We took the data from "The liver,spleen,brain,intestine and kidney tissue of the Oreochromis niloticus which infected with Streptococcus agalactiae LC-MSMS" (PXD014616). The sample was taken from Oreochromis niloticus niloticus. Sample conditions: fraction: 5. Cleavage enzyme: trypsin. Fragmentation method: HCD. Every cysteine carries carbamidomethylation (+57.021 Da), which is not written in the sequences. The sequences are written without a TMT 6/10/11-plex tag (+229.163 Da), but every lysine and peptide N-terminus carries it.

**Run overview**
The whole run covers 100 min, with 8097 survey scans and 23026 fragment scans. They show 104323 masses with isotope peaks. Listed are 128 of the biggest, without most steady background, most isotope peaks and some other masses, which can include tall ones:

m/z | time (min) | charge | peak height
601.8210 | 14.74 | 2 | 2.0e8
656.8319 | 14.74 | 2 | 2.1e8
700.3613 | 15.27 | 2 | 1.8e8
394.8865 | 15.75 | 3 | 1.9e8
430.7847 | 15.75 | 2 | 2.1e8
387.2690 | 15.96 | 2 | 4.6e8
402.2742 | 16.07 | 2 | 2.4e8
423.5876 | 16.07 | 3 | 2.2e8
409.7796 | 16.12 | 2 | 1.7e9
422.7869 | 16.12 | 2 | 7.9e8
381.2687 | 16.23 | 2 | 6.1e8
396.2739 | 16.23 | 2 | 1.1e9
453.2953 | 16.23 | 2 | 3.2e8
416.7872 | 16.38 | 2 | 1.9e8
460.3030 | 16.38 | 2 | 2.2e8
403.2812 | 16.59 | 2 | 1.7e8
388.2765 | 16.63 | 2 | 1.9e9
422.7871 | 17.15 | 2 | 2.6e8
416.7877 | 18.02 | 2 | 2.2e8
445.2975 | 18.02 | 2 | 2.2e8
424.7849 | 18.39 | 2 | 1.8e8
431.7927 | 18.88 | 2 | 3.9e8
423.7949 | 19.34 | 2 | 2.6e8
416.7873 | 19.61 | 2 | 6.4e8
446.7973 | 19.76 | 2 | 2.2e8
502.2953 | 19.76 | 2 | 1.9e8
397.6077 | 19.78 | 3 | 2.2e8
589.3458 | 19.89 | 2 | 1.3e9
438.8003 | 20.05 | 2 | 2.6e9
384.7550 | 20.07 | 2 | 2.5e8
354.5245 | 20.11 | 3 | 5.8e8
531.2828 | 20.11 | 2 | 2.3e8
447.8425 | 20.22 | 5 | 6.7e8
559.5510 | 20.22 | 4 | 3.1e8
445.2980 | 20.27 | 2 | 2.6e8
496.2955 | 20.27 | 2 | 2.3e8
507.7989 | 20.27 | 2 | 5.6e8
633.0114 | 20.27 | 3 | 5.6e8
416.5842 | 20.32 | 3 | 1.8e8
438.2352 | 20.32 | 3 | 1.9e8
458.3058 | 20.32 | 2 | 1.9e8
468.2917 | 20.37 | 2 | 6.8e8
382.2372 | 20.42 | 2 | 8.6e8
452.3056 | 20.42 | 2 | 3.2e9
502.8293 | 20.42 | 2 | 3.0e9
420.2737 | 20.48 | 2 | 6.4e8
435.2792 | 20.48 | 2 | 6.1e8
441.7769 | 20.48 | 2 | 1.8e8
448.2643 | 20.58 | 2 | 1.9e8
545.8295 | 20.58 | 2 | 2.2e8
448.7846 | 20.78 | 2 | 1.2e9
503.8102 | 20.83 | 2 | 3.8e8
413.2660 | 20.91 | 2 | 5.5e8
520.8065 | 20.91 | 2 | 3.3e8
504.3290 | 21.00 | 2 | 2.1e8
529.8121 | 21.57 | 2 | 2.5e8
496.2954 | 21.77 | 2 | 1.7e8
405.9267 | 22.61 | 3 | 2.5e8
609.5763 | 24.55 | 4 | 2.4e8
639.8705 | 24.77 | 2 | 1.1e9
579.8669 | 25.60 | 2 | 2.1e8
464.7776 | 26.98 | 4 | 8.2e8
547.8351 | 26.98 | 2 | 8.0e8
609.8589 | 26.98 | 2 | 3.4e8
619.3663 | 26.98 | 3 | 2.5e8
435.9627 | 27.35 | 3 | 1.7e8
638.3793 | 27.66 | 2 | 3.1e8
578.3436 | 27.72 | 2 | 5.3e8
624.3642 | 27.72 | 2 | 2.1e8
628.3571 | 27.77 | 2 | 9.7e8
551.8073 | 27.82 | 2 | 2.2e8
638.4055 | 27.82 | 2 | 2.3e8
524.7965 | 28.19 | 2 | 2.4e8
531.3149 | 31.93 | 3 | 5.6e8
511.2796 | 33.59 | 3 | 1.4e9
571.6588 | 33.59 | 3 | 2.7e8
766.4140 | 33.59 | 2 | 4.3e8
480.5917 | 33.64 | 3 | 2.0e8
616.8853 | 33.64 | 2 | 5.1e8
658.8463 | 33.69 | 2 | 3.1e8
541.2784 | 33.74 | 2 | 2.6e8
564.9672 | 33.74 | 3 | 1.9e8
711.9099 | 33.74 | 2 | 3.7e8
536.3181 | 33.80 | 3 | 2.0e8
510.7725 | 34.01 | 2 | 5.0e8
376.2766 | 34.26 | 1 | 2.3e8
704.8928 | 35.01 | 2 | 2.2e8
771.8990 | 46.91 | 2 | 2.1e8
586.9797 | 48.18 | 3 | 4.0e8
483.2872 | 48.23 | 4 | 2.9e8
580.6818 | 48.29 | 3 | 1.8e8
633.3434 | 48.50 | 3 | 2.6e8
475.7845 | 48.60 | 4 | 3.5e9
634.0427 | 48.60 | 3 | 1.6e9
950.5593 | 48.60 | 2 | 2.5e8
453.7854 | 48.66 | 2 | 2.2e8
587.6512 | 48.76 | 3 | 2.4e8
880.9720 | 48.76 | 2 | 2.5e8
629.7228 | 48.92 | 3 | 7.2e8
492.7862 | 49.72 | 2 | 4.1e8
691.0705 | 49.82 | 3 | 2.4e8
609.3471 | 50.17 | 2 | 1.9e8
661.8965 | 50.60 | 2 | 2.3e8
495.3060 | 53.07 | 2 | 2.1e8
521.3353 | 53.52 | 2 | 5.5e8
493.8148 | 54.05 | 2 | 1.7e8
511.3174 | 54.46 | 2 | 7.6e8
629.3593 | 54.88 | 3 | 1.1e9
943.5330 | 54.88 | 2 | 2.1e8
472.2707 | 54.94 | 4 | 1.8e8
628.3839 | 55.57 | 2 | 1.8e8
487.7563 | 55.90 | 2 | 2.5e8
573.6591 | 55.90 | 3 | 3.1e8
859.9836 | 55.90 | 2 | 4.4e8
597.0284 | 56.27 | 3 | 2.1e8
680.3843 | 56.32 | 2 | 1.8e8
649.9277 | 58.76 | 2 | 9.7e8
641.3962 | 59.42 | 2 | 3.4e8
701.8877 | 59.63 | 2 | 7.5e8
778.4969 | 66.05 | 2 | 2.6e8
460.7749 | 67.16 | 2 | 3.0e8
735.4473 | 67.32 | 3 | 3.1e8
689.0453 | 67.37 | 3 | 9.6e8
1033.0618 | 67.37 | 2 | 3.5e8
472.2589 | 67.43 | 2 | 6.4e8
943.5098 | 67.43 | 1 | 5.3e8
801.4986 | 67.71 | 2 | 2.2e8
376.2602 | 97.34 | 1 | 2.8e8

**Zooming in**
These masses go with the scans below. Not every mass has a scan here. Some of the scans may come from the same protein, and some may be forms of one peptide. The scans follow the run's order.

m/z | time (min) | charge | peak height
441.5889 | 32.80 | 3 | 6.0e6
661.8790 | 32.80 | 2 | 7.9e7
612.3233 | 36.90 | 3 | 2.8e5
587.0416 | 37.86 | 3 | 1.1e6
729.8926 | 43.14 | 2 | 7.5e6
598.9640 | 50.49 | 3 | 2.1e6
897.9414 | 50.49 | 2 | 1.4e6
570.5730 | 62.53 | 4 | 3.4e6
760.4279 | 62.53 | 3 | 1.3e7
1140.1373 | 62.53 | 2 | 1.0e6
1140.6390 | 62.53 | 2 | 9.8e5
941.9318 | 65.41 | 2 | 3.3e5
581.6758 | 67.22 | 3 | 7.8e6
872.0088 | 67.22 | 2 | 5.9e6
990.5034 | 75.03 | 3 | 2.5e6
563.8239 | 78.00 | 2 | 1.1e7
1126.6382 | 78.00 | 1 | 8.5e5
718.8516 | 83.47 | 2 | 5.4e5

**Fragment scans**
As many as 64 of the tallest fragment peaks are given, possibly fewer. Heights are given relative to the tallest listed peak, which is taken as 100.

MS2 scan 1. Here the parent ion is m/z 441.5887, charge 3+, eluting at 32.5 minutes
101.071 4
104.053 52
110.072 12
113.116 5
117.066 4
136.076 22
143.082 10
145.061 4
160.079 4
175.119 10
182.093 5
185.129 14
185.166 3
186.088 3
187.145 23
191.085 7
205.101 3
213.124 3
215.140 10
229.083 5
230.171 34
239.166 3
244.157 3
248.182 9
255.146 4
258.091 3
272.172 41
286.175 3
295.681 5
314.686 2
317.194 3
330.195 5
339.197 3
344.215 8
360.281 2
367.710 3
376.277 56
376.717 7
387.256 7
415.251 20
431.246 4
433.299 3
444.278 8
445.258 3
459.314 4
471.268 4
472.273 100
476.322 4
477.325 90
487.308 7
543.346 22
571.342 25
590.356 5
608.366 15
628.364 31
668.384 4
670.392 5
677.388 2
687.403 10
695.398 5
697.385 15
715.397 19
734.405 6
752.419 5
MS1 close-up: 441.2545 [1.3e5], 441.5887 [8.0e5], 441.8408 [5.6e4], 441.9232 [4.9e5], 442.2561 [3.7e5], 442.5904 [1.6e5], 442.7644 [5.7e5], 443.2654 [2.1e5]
Suggested sequence: GGAGVGSMTK, secure
Peak annotations:
immonium M: 104.053
int. GS-CO: 117.066
int. GS: 145.061
int. GAG: 186.088
whole tag: 230.171
y2^2: 239.166
y3-H2O^2: 295.681
y4-H2O^2: 339.197
b2: 344.215
y5-H2O^2: 367.710
y1: 376.277
y5^2: 376.717
a3: 387.256
b3: 415.251
a4: 444.278
y2-H2O: 459.314
b4: 472.273
y2: 477.325
a5: 543.346
b5: 571.342
y3-H2O: 590.356
y3: 608.366
b6: 628.364
y4-H2O: 677.388
a7: 687.403
y4: 695.398
b7-H2O: 697.385
b7: 715.397
y5-H2O: 734.405
y5: 752.419

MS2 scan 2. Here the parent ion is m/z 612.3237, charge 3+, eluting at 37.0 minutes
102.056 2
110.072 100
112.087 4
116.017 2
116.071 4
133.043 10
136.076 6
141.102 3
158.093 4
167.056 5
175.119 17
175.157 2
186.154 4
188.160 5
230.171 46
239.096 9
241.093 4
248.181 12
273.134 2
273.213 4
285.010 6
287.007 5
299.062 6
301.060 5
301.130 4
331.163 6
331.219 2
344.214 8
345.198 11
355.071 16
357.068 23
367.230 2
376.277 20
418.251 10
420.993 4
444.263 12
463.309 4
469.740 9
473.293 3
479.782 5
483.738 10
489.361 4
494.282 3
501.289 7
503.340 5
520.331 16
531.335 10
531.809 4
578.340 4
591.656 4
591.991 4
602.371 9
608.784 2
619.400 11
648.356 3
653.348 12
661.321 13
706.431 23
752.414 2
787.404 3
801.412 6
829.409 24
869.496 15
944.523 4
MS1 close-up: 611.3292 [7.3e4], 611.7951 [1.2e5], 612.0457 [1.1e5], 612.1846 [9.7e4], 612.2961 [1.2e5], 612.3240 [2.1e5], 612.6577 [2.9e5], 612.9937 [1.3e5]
Suggested sequence: N[+0.9840]GVCPAHYSVGSK, probable
Peak annotations:
immonium H: 110.072
immonium C(cam): 133.043
immonium Y: 136.076
whole tag: 230.171
int. HY-CO: 273.134
int. HY: 301.130
int. SVGS: 331.163
b1: 345.198
y1: 376.277
y2: 463.309
a3: 473.293
b7^2: 483.738
b3: 501.289
y3: 520.331
y4-NH3: 602.371
b9^2: 608.784
y4: 619.400
b4: 661.321
y5: 706.431
a6: 801.412
b6: 829.409
y6: 869.496

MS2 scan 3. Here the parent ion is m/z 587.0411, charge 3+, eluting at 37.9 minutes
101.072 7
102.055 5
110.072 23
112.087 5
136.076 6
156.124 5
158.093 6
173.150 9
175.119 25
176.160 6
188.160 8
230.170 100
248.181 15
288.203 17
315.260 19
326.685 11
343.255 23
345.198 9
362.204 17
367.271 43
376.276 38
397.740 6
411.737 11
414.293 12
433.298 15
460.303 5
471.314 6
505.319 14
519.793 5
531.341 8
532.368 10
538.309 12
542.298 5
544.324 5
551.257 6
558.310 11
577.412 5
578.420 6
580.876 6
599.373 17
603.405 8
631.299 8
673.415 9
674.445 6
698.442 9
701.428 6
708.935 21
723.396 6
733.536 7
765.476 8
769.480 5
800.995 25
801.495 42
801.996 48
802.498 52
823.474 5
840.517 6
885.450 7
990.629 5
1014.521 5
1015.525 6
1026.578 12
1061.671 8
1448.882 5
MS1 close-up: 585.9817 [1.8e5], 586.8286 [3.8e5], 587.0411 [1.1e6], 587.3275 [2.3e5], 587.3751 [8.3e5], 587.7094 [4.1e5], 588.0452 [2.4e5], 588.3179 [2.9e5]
Suggested sequence: IAGQVAAAN[+0.9840]KK, secure
Peak annotations:
immonium Q: 101.072
whole tag: 230.170
a1: 315.260
b1: 343.255
y2^2: 367.271
y1: 376.276
b2: 414.293
y4^2: 460.303
b3: 471.314
y6^2: 531.341
y7^2: 580.876
b4: 599.373
y9^2: 673.415
b5: 698.442
y10^2: 708.935
y2: 733.536
b6: 769.480
b7: 840.517
y5: 990.629
b9: 1026.578
y6: 1061.671

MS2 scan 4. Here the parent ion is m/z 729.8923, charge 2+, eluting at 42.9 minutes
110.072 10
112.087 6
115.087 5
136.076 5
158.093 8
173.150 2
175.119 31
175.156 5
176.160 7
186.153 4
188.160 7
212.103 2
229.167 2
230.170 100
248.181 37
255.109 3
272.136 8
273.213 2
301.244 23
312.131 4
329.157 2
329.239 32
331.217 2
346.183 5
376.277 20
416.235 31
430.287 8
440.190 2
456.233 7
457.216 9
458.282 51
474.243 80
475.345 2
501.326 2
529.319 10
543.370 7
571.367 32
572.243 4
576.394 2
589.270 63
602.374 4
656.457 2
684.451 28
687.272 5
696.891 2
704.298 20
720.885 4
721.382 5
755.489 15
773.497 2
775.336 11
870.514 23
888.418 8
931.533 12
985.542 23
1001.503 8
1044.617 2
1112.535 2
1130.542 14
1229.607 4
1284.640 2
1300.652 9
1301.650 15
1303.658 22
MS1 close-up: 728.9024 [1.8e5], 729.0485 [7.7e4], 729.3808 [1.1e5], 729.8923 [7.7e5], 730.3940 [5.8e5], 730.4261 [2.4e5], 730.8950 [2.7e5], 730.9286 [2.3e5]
Suggested sequence: VEIIAN[+0.9840]DQGNR, secure
Peak annotations:
immonium R-NH3: 112.087
y1-NH3: 158.093
y1: 175.119
whole tag: 230.170
y2-NH3: 272.136
a1: 301.244
y3-NH3: 329.157
b1: 329.239
y3: 346.183
a2: 430.287
y4-H2O: 456.233
y4-NH3: 457.216
b2: 458.282
y4: 474.243
a3: 543.370
b3: 571.367
y5-NH3: 572.243
y5: 589.270
a4: 656.457
b4: 684.451
y6-NH3: 687.272
y6: 704.298
parent-H2O^2: 720.885
parent-NH3^2: 721.382
b5: 755.489
y7: 775.336
b6: 870.514
y8: 888.418
b7: 985.542
y9: 1001.503
y10-H2O: 1112.535
y10: 1130.542

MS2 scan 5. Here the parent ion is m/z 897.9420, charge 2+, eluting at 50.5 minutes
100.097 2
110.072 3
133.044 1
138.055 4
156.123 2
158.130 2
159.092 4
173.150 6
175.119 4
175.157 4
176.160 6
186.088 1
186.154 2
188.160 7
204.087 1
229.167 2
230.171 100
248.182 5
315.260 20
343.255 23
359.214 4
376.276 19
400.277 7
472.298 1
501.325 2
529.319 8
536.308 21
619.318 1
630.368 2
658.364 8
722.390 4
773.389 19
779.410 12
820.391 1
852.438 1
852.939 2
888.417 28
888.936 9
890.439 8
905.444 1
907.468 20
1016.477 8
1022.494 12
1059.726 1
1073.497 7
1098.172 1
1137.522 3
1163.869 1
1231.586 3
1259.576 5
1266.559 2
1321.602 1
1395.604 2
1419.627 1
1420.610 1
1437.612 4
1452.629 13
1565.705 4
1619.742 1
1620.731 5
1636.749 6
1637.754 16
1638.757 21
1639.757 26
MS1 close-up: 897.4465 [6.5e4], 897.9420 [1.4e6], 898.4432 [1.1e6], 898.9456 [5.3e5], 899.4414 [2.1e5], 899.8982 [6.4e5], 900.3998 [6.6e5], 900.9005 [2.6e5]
Suggested sequence: IGEEDDQGWCK, secure
Peak annotations:
immonium C(cam): 133.044
immonium W: 159.092
int. QG: 186.088
whole tag: 230.171
a1: 315.260
b1: 343.255
y1: 376.276
b2: 400.277
a3: 501.325
b3: 529.319
y2: 536.308
a4: 630.368
b4: 658.364
y3: 722.390
b5: 773.389
y4: 779.410
b6: 888.417
parent-H2O^2: 888.936
y5-NH3: 890.439
y5: 907.468
b7: 1016.477
y6: 1022.494
b8: 1073.497
y7: 1137.522
a9: 1231.586
b9: 1259.576
y8: 1266.559
y9: 1395.604
y10: 1452.629

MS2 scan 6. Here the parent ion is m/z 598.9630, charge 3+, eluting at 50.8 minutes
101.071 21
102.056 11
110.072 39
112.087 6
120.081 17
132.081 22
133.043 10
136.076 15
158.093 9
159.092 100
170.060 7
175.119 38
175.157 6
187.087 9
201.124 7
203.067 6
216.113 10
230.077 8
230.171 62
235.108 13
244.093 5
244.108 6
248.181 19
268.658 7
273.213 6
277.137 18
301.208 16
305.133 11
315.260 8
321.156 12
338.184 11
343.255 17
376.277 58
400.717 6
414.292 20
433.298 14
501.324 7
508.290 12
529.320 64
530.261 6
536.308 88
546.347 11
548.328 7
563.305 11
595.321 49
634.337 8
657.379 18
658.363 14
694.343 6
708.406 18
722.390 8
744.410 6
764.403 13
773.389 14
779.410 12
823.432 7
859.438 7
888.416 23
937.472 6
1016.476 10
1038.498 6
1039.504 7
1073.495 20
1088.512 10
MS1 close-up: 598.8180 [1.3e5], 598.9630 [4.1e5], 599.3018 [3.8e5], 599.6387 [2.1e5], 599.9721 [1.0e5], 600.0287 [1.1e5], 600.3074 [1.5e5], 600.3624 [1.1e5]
The same neutral mass as scan 5, at another charge and at about the same time. Recurring here: scan 5's b5, b6, b7, b8, y1, y2, y3 and y4.
Suggested sequence: IGEEDDQGWCK, secure
Peak annotations:
immonium Q: 101.071
immonium E: 102.056
immonium C(cam): 133.043
immonium W: 159.092
int. GW-CO: 216.113
whole tag: 230.171
int. DQ: 244.093
int. GW: 244.108
y2^2: 268.658
a1: 315.260
b1: 343.255
y1: 376.277
a3: 501.324
b3: 529.320
y2: 536.308
b4: 658.363
y3: 722.390
b5: 773.389
y4: 779.410
b6: 888.416
b7: 1016.476
b8: 1073.495

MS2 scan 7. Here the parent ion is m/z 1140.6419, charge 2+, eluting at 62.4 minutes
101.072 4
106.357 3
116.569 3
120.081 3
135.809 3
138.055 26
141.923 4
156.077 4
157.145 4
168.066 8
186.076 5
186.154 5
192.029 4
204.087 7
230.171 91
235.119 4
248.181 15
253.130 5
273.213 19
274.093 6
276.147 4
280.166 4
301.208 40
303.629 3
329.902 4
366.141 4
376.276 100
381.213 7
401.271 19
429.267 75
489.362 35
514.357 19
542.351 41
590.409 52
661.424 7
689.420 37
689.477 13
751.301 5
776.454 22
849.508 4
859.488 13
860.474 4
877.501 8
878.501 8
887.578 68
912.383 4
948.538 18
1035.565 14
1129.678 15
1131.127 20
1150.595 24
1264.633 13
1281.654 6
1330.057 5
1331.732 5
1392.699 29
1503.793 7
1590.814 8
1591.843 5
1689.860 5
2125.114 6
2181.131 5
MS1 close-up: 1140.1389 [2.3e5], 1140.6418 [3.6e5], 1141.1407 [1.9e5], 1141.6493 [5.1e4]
Suggested sequence: AQIFSTASDNQPTVTIK picked at isotope +1, secure
Peak annotations:
immonium Q: 101.072
immonium F: 120.081
whole tag: 230.171
a1: 273.213
b1: 301.208
y1: 376.276
a2: 401.271
b2: 429.267
y2: 489.362
a3: 514.357
b3: 542.351
y3: 590.409
a4: 661.424
b4: 689.420
y4: 689.477
b5: 776.454
a6: 849.508
b6-H2O: 859.488
b6-NH3: 860.474
b6: 877.501
b6 M+1: 878.501
y6: 887.578
b7: 948.538
b8: 1035.565
y8: 1129.678
parent-H2O^2: 1131.127
b9: 1150.595
b10: 1264.633
y10: 1331.732
b11: 1392.699
b13: 1590.814
b14: 1689.860

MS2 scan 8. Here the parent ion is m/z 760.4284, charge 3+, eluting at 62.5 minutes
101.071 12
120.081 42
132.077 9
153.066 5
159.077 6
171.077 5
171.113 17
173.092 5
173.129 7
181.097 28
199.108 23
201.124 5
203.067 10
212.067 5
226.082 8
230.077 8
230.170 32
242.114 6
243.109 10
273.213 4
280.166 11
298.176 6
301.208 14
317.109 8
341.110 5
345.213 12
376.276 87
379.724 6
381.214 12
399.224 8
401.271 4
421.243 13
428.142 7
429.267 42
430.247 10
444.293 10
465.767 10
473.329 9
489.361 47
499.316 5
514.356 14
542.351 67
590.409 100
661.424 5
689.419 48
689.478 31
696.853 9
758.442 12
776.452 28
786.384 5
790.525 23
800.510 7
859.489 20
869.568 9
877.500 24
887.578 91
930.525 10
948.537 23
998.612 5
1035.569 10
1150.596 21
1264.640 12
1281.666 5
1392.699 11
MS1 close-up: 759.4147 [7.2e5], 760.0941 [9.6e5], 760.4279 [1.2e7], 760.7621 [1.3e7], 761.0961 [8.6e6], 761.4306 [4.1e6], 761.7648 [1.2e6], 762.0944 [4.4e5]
Suggested sequence: AQIFSTASDNQPTVTIK, secure
Peak annotations:
immonium Q: 101.071
immonium F: 120.081
int. AS: 159.077
int. PT-CO: 171.113
int. TA: 173.092
int. TV-CO: 173.129
int. PT-H2O: 181.097
int. PT: 199.108
int. TV: 201.124
int. SD: 203.067
int. DN: 230.077
whole tag: 230.170
int. NQ: 243.109
a1: 273.213
int. PTV-H2O: 280.166
int. PTV: 298.176
b1: 301.208
int. SDN: 317.109
y1: 376.276
int. PTVT: 399.224
a2: 401.271
b2: 429.267
y6^2: 444.293
y2: 489.361
y7-H2O^2: 499.316
a3: 514.356
b3: 542.351
y3: 590.409
a4: 661.424
b4: 689.419
y4: 689.478
b5-H2O: 758.442
b5: 776.452
y5: 790.525
b6-H2O: 859.489
y6-H2O: 869.568
b6: 877.500
y6: 887.578
b7-H2O: 930.525
b7: 948.537
y7-NH3: 998.612
b8: 1035.569
b9: 1150.596
b10: 1264.640
b11: 1392.699

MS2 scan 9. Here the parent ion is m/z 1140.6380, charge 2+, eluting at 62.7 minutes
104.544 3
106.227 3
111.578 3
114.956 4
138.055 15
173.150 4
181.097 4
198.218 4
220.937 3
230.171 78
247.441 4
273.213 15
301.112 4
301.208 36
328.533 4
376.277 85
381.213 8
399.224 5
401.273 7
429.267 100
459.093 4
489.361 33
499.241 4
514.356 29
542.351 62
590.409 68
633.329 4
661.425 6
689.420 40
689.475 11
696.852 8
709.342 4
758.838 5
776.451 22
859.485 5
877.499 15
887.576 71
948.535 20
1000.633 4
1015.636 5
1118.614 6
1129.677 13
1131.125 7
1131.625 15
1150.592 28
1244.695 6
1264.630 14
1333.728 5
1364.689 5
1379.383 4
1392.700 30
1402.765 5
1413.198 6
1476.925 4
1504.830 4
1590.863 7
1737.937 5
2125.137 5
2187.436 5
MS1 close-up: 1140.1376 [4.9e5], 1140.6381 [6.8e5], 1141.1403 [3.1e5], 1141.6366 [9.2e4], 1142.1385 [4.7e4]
Suggested sequence: AQIFSTASDNQPTVTIK picked at isotope +1, secure
Peak annotations:
whole tag: 230.171
a1: 273.213
b1: 301.208
y1: 376.277
int. PTVT: 399.224
a2: 401.273
b2: 429.267
y2: 489.361
a3: 514.356
b3: 542.351
y3: 590.409
a4: 661.425
b4: 689.420
y4: 689.475
b5: 776.451
b6-H2O: 859.485
b6: 877.499
y6: 887.576
b7: 948.535
y7: 1015.636
y8: 1129.677
parent-H2O^2: 1131.125
parent-NH3^2: 1131.625
b9: 1150.592
y9: 1244.695
b10: 1264.630
b11: 1392.700
y11: 1402.765
y13: 1590.863
y14: 1737.937

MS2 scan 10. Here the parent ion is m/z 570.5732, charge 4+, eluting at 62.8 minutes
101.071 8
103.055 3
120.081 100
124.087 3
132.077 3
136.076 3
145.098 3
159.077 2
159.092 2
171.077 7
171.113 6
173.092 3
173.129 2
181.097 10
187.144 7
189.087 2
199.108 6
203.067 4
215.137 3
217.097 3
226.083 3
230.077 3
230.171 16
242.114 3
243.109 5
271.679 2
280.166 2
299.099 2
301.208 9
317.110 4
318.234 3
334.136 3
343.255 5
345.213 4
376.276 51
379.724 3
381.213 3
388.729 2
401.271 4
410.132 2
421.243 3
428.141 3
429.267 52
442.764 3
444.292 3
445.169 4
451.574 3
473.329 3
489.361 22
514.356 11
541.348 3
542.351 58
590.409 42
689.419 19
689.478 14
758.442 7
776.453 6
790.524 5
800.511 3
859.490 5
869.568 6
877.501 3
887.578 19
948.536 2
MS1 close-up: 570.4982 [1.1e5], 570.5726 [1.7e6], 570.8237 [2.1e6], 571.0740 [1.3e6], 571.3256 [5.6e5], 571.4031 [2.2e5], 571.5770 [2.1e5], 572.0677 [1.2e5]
The same neutral mass as scan 8, at another charge and at about the same time. The peaks in common include scan 8's b7, y1, y2, y3, y4, y5, y6 and y6^2.
Suggested sequence: AQIFSTASDNQPTVTIK, secure
Peak annotations:
immonium Q: 101.071
immonium F: 120.081
int. TA-CO: 145.098
int. AS: 159.077
int. ST-H2O: 171.077
int. PT-CO: 171.113
int. TA: 173.092
int. PT-H2O: 181.097
int. TI-CO: 187.144
int. ST: 189.087
int. PT: 199.108
int. SD: 203.067
int. TI: 215.137
int. DN: 230.077
whole tag: 230.171
int. NQ: 243.109
int. SDN-H2O: 299.099
b1: 301.208
int. SDN: 317.110
y1: 376.276
a2: 401.271
b2: 429.267
y6^2: 444.292
int. SDNQ: 445.169
y2: 489.361
a3: 514.356
b3: 542.351
y3: 590.409
b4: 689.419
y4: 689.478
b5-H2O: 758.442
b5: 776.453
y5: 790.524
b6-H2O: 859.490
y6-H2O: 869.568
b6: 877.501
y6: 887.578
b7: 948.536

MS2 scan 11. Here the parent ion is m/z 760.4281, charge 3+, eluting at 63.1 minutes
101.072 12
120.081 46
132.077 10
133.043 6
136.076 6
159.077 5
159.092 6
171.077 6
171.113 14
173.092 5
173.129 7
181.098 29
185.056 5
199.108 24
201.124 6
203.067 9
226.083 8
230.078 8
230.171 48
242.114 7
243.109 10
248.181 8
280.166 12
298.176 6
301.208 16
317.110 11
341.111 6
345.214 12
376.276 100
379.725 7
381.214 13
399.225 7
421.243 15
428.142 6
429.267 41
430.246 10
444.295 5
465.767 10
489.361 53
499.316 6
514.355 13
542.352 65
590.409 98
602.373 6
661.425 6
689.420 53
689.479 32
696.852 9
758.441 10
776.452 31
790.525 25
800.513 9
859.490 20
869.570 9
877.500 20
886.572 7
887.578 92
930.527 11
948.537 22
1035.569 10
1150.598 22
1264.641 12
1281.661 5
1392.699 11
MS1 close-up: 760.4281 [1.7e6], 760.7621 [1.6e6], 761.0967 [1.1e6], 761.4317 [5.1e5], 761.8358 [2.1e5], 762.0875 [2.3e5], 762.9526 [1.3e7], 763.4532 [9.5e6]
The same precursor as scan 8. The peaks in common include that scan's b11, y1, y2, y3, y4, y5, y6 and y6^2.
Suggested sequence: AQIFSTASDNQPTVTIK, secure
Peak annotations:
immonium Q: 101.072
immonium F: 120.081
int. AS: 159.077
int. PT-CO: 171.113
int. TA: 173.092
int. TV-CO: 173.129
int. PT-H2O: 181.098
int. SD-H2O: 185.056
int. PT: 199.108
int. TV: 201.124
int. SD: 203.067
int. DN: 230.078
whole tag: 230.171
int. NQ: 243.109
int. PTV-H2O: 280.166
int. PTV: 298.176
b1: 301.208
int. SDN: 317.110
y1: 376.276
int. PTVT: 399.225
b2: 429.267
y6^2: 444.295
y2: 489.361
y7-H2O^2: 499.316
a3: 514.355
b3: 542.352
y3: 590.409
a4: 661.425
b4: 689.420
y4: 689.479
b5-H2O: 758.441
b5: 776.452
y5: 790.525
b6-H2O: 859.490
y6-H2O: 869.570
b6: 877.500
y6: 887.578
b7-H2O: 930.527
b7: 948.537
b8: 1035.569
b9: 1150.598
b10: 1264.641
b11: 1392.699

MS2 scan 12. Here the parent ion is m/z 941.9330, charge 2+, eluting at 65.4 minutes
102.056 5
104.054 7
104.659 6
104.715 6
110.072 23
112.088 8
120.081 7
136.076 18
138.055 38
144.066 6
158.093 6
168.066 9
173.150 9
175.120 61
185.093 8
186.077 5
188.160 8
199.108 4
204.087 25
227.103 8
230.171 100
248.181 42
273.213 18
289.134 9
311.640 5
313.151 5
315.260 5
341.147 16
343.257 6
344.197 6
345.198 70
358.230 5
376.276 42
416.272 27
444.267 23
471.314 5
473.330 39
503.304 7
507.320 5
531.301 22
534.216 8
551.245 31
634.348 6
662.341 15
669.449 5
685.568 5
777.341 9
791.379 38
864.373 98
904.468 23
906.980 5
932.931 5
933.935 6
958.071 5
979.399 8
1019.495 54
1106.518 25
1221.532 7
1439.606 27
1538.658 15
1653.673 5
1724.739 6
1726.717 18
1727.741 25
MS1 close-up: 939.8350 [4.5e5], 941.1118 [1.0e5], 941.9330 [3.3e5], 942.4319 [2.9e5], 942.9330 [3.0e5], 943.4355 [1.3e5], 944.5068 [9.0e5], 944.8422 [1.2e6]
Suggested sequence: DVSMEIDSPENMMR, secure
Peak annotations:
immonium E: 102.056
immonium M: 104.054
immonium R-NH3: 112.088
y1-NH3: 158.093
y1: 175.120
int. SP: 185.093
int. PE-CO: 199.108
int. PE: 227.103
whole tag: 230.171
y2-NH3: 289.134
int. PEN: 341.147
b1: 345.198
a2: 416.272
b2: 444.267
a3: 503.304
b3: 531.301
y4-NH3: 534.216
y4: 551.245
a4: 634.348
b4: 662.341
y6: 777.341
b5: 791.379
y7: 864.373
b6: 904.468
parent-H2O^2: 932.931
y8: 979.399
b7: 1019.495
b8: 1106.518
y10: 1221.532
y12: 1439.606
y13: 1538.658

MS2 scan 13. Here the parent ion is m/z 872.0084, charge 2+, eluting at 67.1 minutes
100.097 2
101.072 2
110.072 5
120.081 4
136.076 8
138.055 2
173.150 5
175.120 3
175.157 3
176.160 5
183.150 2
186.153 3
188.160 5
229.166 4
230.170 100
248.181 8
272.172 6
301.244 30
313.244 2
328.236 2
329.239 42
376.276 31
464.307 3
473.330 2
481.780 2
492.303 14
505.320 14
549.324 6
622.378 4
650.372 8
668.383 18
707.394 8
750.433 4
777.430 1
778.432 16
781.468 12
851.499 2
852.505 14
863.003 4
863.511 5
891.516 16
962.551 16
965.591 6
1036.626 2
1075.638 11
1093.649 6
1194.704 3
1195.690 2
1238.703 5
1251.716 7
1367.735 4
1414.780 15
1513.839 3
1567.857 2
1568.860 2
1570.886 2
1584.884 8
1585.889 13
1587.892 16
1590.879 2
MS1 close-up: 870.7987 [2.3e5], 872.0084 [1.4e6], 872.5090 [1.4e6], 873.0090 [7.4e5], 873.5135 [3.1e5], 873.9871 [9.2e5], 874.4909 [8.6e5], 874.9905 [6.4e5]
Suggested sequence: VYGTGALALYEK, secure
Peak annotations:
immonium Y: 136.076
whole tag: 230.170
a1: 301.244
b1: 329.239
y1: 376.276
a2: 464.307
b2: 492.303
y2: 505.320
b3: 549.324
a4: 622.378
b4: 650.372
y3: 668.383
b5: 707.394
a6: 750.433
b6: 778.432
y4: 781.468
y5: 852.505
parent-H2O^2: 863.003
parent-H2O^2 M+1: 863.511
b7: 891.516
b8: 962.551
y6: 965.591
y7: 1036.626
b9: 1075.638
y8: 1093.649
y9: 1194.704
b10: 1238.703
y10: 1251.716
b11: 1367.735
y11: 1414.780

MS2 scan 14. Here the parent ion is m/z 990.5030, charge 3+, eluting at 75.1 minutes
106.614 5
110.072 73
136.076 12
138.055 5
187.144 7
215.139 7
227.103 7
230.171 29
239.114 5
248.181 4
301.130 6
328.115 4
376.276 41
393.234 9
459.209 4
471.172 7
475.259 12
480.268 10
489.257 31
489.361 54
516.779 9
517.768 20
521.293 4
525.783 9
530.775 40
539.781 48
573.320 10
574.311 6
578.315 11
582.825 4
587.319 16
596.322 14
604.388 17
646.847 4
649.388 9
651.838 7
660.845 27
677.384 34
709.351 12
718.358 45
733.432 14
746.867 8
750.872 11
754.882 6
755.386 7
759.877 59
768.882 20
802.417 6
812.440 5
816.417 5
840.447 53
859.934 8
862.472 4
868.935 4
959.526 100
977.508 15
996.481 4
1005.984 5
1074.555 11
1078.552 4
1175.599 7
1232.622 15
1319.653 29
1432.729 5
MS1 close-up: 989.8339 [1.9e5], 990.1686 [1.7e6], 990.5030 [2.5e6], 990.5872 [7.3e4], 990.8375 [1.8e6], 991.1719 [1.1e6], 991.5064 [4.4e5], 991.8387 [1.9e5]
Suggested sequence: YQGVYHTLEDTISGTDPEEDLK picked at isotope +1, secure
Peak annotations:
immonium H: 110.072
immonium Y: 136.076
int. TL-CO: 187.144
int. TL: 215.139
int. PE: 227.103
whole tag: 230.171
int. HT: 239.114
int. YH: 301.130
y1: 376.276
b1: 393.234
int. TLED: 459.209
int. DPEE: 471.172
y6^2: 480.268
b6^2: 489.257
y2: 489.361
b2: 521.293
b7-H2O^2: 530.775
b7^2: 539.781
b3: 578.315
b8-H2O^2: 587.319
b8^2: 596.322
y3: 604.388
a4: 649.388
b9-H2O^2: 651.838
b9^2: 660.845
b4: 677.384
b10-H2O^2: 709.351
b10^2: 718.358
y4: 733.432
b11-H2O^2: 759.877
b11^2: 768.882
b12-H2O^2: 816.417
b5: 840.447
b13-H2O^2: 859.934
y5: 862.472
b13^2: 868.935
y6: 959.526
b6: 977.508
y7: 1074.555
b7: 1078.552
y8: 1175.599
y9: 1232.622
y10: 1319.653
y11: 1432.729

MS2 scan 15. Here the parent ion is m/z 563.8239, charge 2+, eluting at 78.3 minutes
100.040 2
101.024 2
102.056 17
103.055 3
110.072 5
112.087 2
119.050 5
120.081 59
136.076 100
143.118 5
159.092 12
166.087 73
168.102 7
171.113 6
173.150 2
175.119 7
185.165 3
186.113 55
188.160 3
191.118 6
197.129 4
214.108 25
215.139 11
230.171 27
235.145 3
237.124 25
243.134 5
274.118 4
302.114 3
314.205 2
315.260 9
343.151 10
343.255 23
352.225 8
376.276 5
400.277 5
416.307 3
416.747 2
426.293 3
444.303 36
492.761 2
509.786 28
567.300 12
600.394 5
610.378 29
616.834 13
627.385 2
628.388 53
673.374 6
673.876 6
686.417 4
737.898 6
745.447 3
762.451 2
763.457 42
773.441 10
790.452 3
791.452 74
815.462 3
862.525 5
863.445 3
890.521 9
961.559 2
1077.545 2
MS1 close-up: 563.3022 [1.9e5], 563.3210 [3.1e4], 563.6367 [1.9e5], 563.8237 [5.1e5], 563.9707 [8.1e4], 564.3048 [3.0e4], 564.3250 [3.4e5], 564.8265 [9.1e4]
Suggested sequence: ITPSYVAF, secure
Peak annotations:
immonium F: 120.081
immonium Y: 136.076
int. VA-CO: 143.118
y1: 166.087
int. VA: 171.113
whole tag: 230.171
y2: 237.124
a1: 315.260
b1: 343.255
a2: 416.307
b2-H2O: 426.293
b2: 444.303
a4: 600.394
b4-H2O: 610.378
b4: 628.388
a5: 763.457
b5-H2O: 773.441
b5: 791.452
a6: 862.525
b6: 890.521
b7: 961.559

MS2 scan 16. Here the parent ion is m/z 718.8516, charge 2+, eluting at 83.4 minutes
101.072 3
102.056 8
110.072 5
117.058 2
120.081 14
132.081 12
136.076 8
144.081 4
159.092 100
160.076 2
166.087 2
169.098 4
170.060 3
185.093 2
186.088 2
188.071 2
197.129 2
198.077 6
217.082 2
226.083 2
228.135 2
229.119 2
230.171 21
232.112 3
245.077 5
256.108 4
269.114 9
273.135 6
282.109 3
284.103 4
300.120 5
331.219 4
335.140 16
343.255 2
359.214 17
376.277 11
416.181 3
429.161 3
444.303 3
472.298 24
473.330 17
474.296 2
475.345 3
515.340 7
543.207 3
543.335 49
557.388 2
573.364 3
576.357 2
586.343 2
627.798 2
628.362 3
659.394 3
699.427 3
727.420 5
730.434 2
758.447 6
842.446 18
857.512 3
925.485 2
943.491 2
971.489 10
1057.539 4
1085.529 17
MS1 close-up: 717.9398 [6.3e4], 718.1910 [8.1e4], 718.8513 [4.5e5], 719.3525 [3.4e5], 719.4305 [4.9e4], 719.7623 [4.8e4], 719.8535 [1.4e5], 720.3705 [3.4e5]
Suggested sequence: ELAPSDENWF, secure
Peak annotations:
immonium E: 102.056
immonium F: 120.081
immonium W: 159.092
y1: 166.087
int. AP: 169.098
int. PS: 185.093
int. DE-CO: 217.082
whole tag: 230.171
int. DE: 245.077
int. PSD-H2O: 282.109
int. PSD: 300.120
a1: 331.219
b1: 359.214
int. PSDE: 429.161
a2: 444.303
b2: 472.298
a3: 515.340
int. PSDEN: 543.207
b3: 543.335
a5: 699.427
b5: 727.420
b6: 842.446
a7: 943.491
b7: 971.489
a8: 1057.539
b8: 1085.529

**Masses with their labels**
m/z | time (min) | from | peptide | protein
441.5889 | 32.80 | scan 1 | GGAGVGSMTK | rps19
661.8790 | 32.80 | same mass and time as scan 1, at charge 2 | GGAGVGSMTK | rps19
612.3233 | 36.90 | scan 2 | N[+0.9840]GVCPAHYSVGSK | rps19
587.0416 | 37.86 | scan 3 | IAGQVAAAN[+0.9840]KK | rps19
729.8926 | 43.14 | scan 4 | VEIIAN[+0.9840]DQGNR | HSPA5
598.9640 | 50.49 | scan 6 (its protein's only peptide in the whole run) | IGEEDDQGWCK | PACSIN2 (rests on one peptide)
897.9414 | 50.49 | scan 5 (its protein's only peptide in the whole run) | IGEEDDQGWCK | PACSIN2 (rests on one peptide)
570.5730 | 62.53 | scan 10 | AQIFSTASDNQPTVTIK | HSPA5
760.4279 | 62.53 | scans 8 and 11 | AQIFSTASDNQPTVTIK | HSPA5
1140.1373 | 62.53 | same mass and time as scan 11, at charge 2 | AQIFSTASDNQPTVTIK | HSPA5
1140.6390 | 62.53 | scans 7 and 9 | AQIFSTASDNQPTVTIK picked at isotope +1 | HSPA5
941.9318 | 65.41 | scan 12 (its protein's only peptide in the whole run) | DVSMEIDSPENMMR | CCDC6 (rests on one peptide)
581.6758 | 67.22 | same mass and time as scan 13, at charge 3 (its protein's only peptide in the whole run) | VYGTGALALYEK | ATP5F1C (rests on one peptide)
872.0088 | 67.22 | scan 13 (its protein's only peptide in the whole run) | VYGTGALALYEK | ATP5F1C (rests on one peptide)
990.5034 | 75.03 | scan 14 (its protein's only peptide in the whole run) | YQGVYHTLEDTISGTDPEEDLK picked at isotope +1 | PACSIN2 (rests on one peptide)
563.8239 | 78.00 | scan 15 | ITPSYVAF | HSPA5
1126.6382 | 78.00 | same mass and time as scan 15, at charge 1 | ITPSYVAF | HSPA5
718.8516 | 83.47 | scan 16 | ELAPSDENWF | rps19

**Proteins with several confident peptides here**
- Scans 1, 2, 3 and 16: 4 peptides of Small ribosomal subunit protein eS19 (rps19, I3KGW5). These scans cover residues 61-70, 85-94, 102-114 and 151-161 of its 163 residues.
- Scans 4, 7, 8, 9, 10, 11 and 15: 3 peptides of Endoplasmic reticulum chaperone BIP (HSPA5, A0A669F4T0). These scans cover residues 49-67 and 447-463 of its 653 residues.
- Scans 5, 6 and 14: 2 peptides of Protein kinase C and casein kinase substrate in neurons 2 (PACSIN2, I3JZP6). These scans cover residues 262-283 and 454-464 of its 484 residues.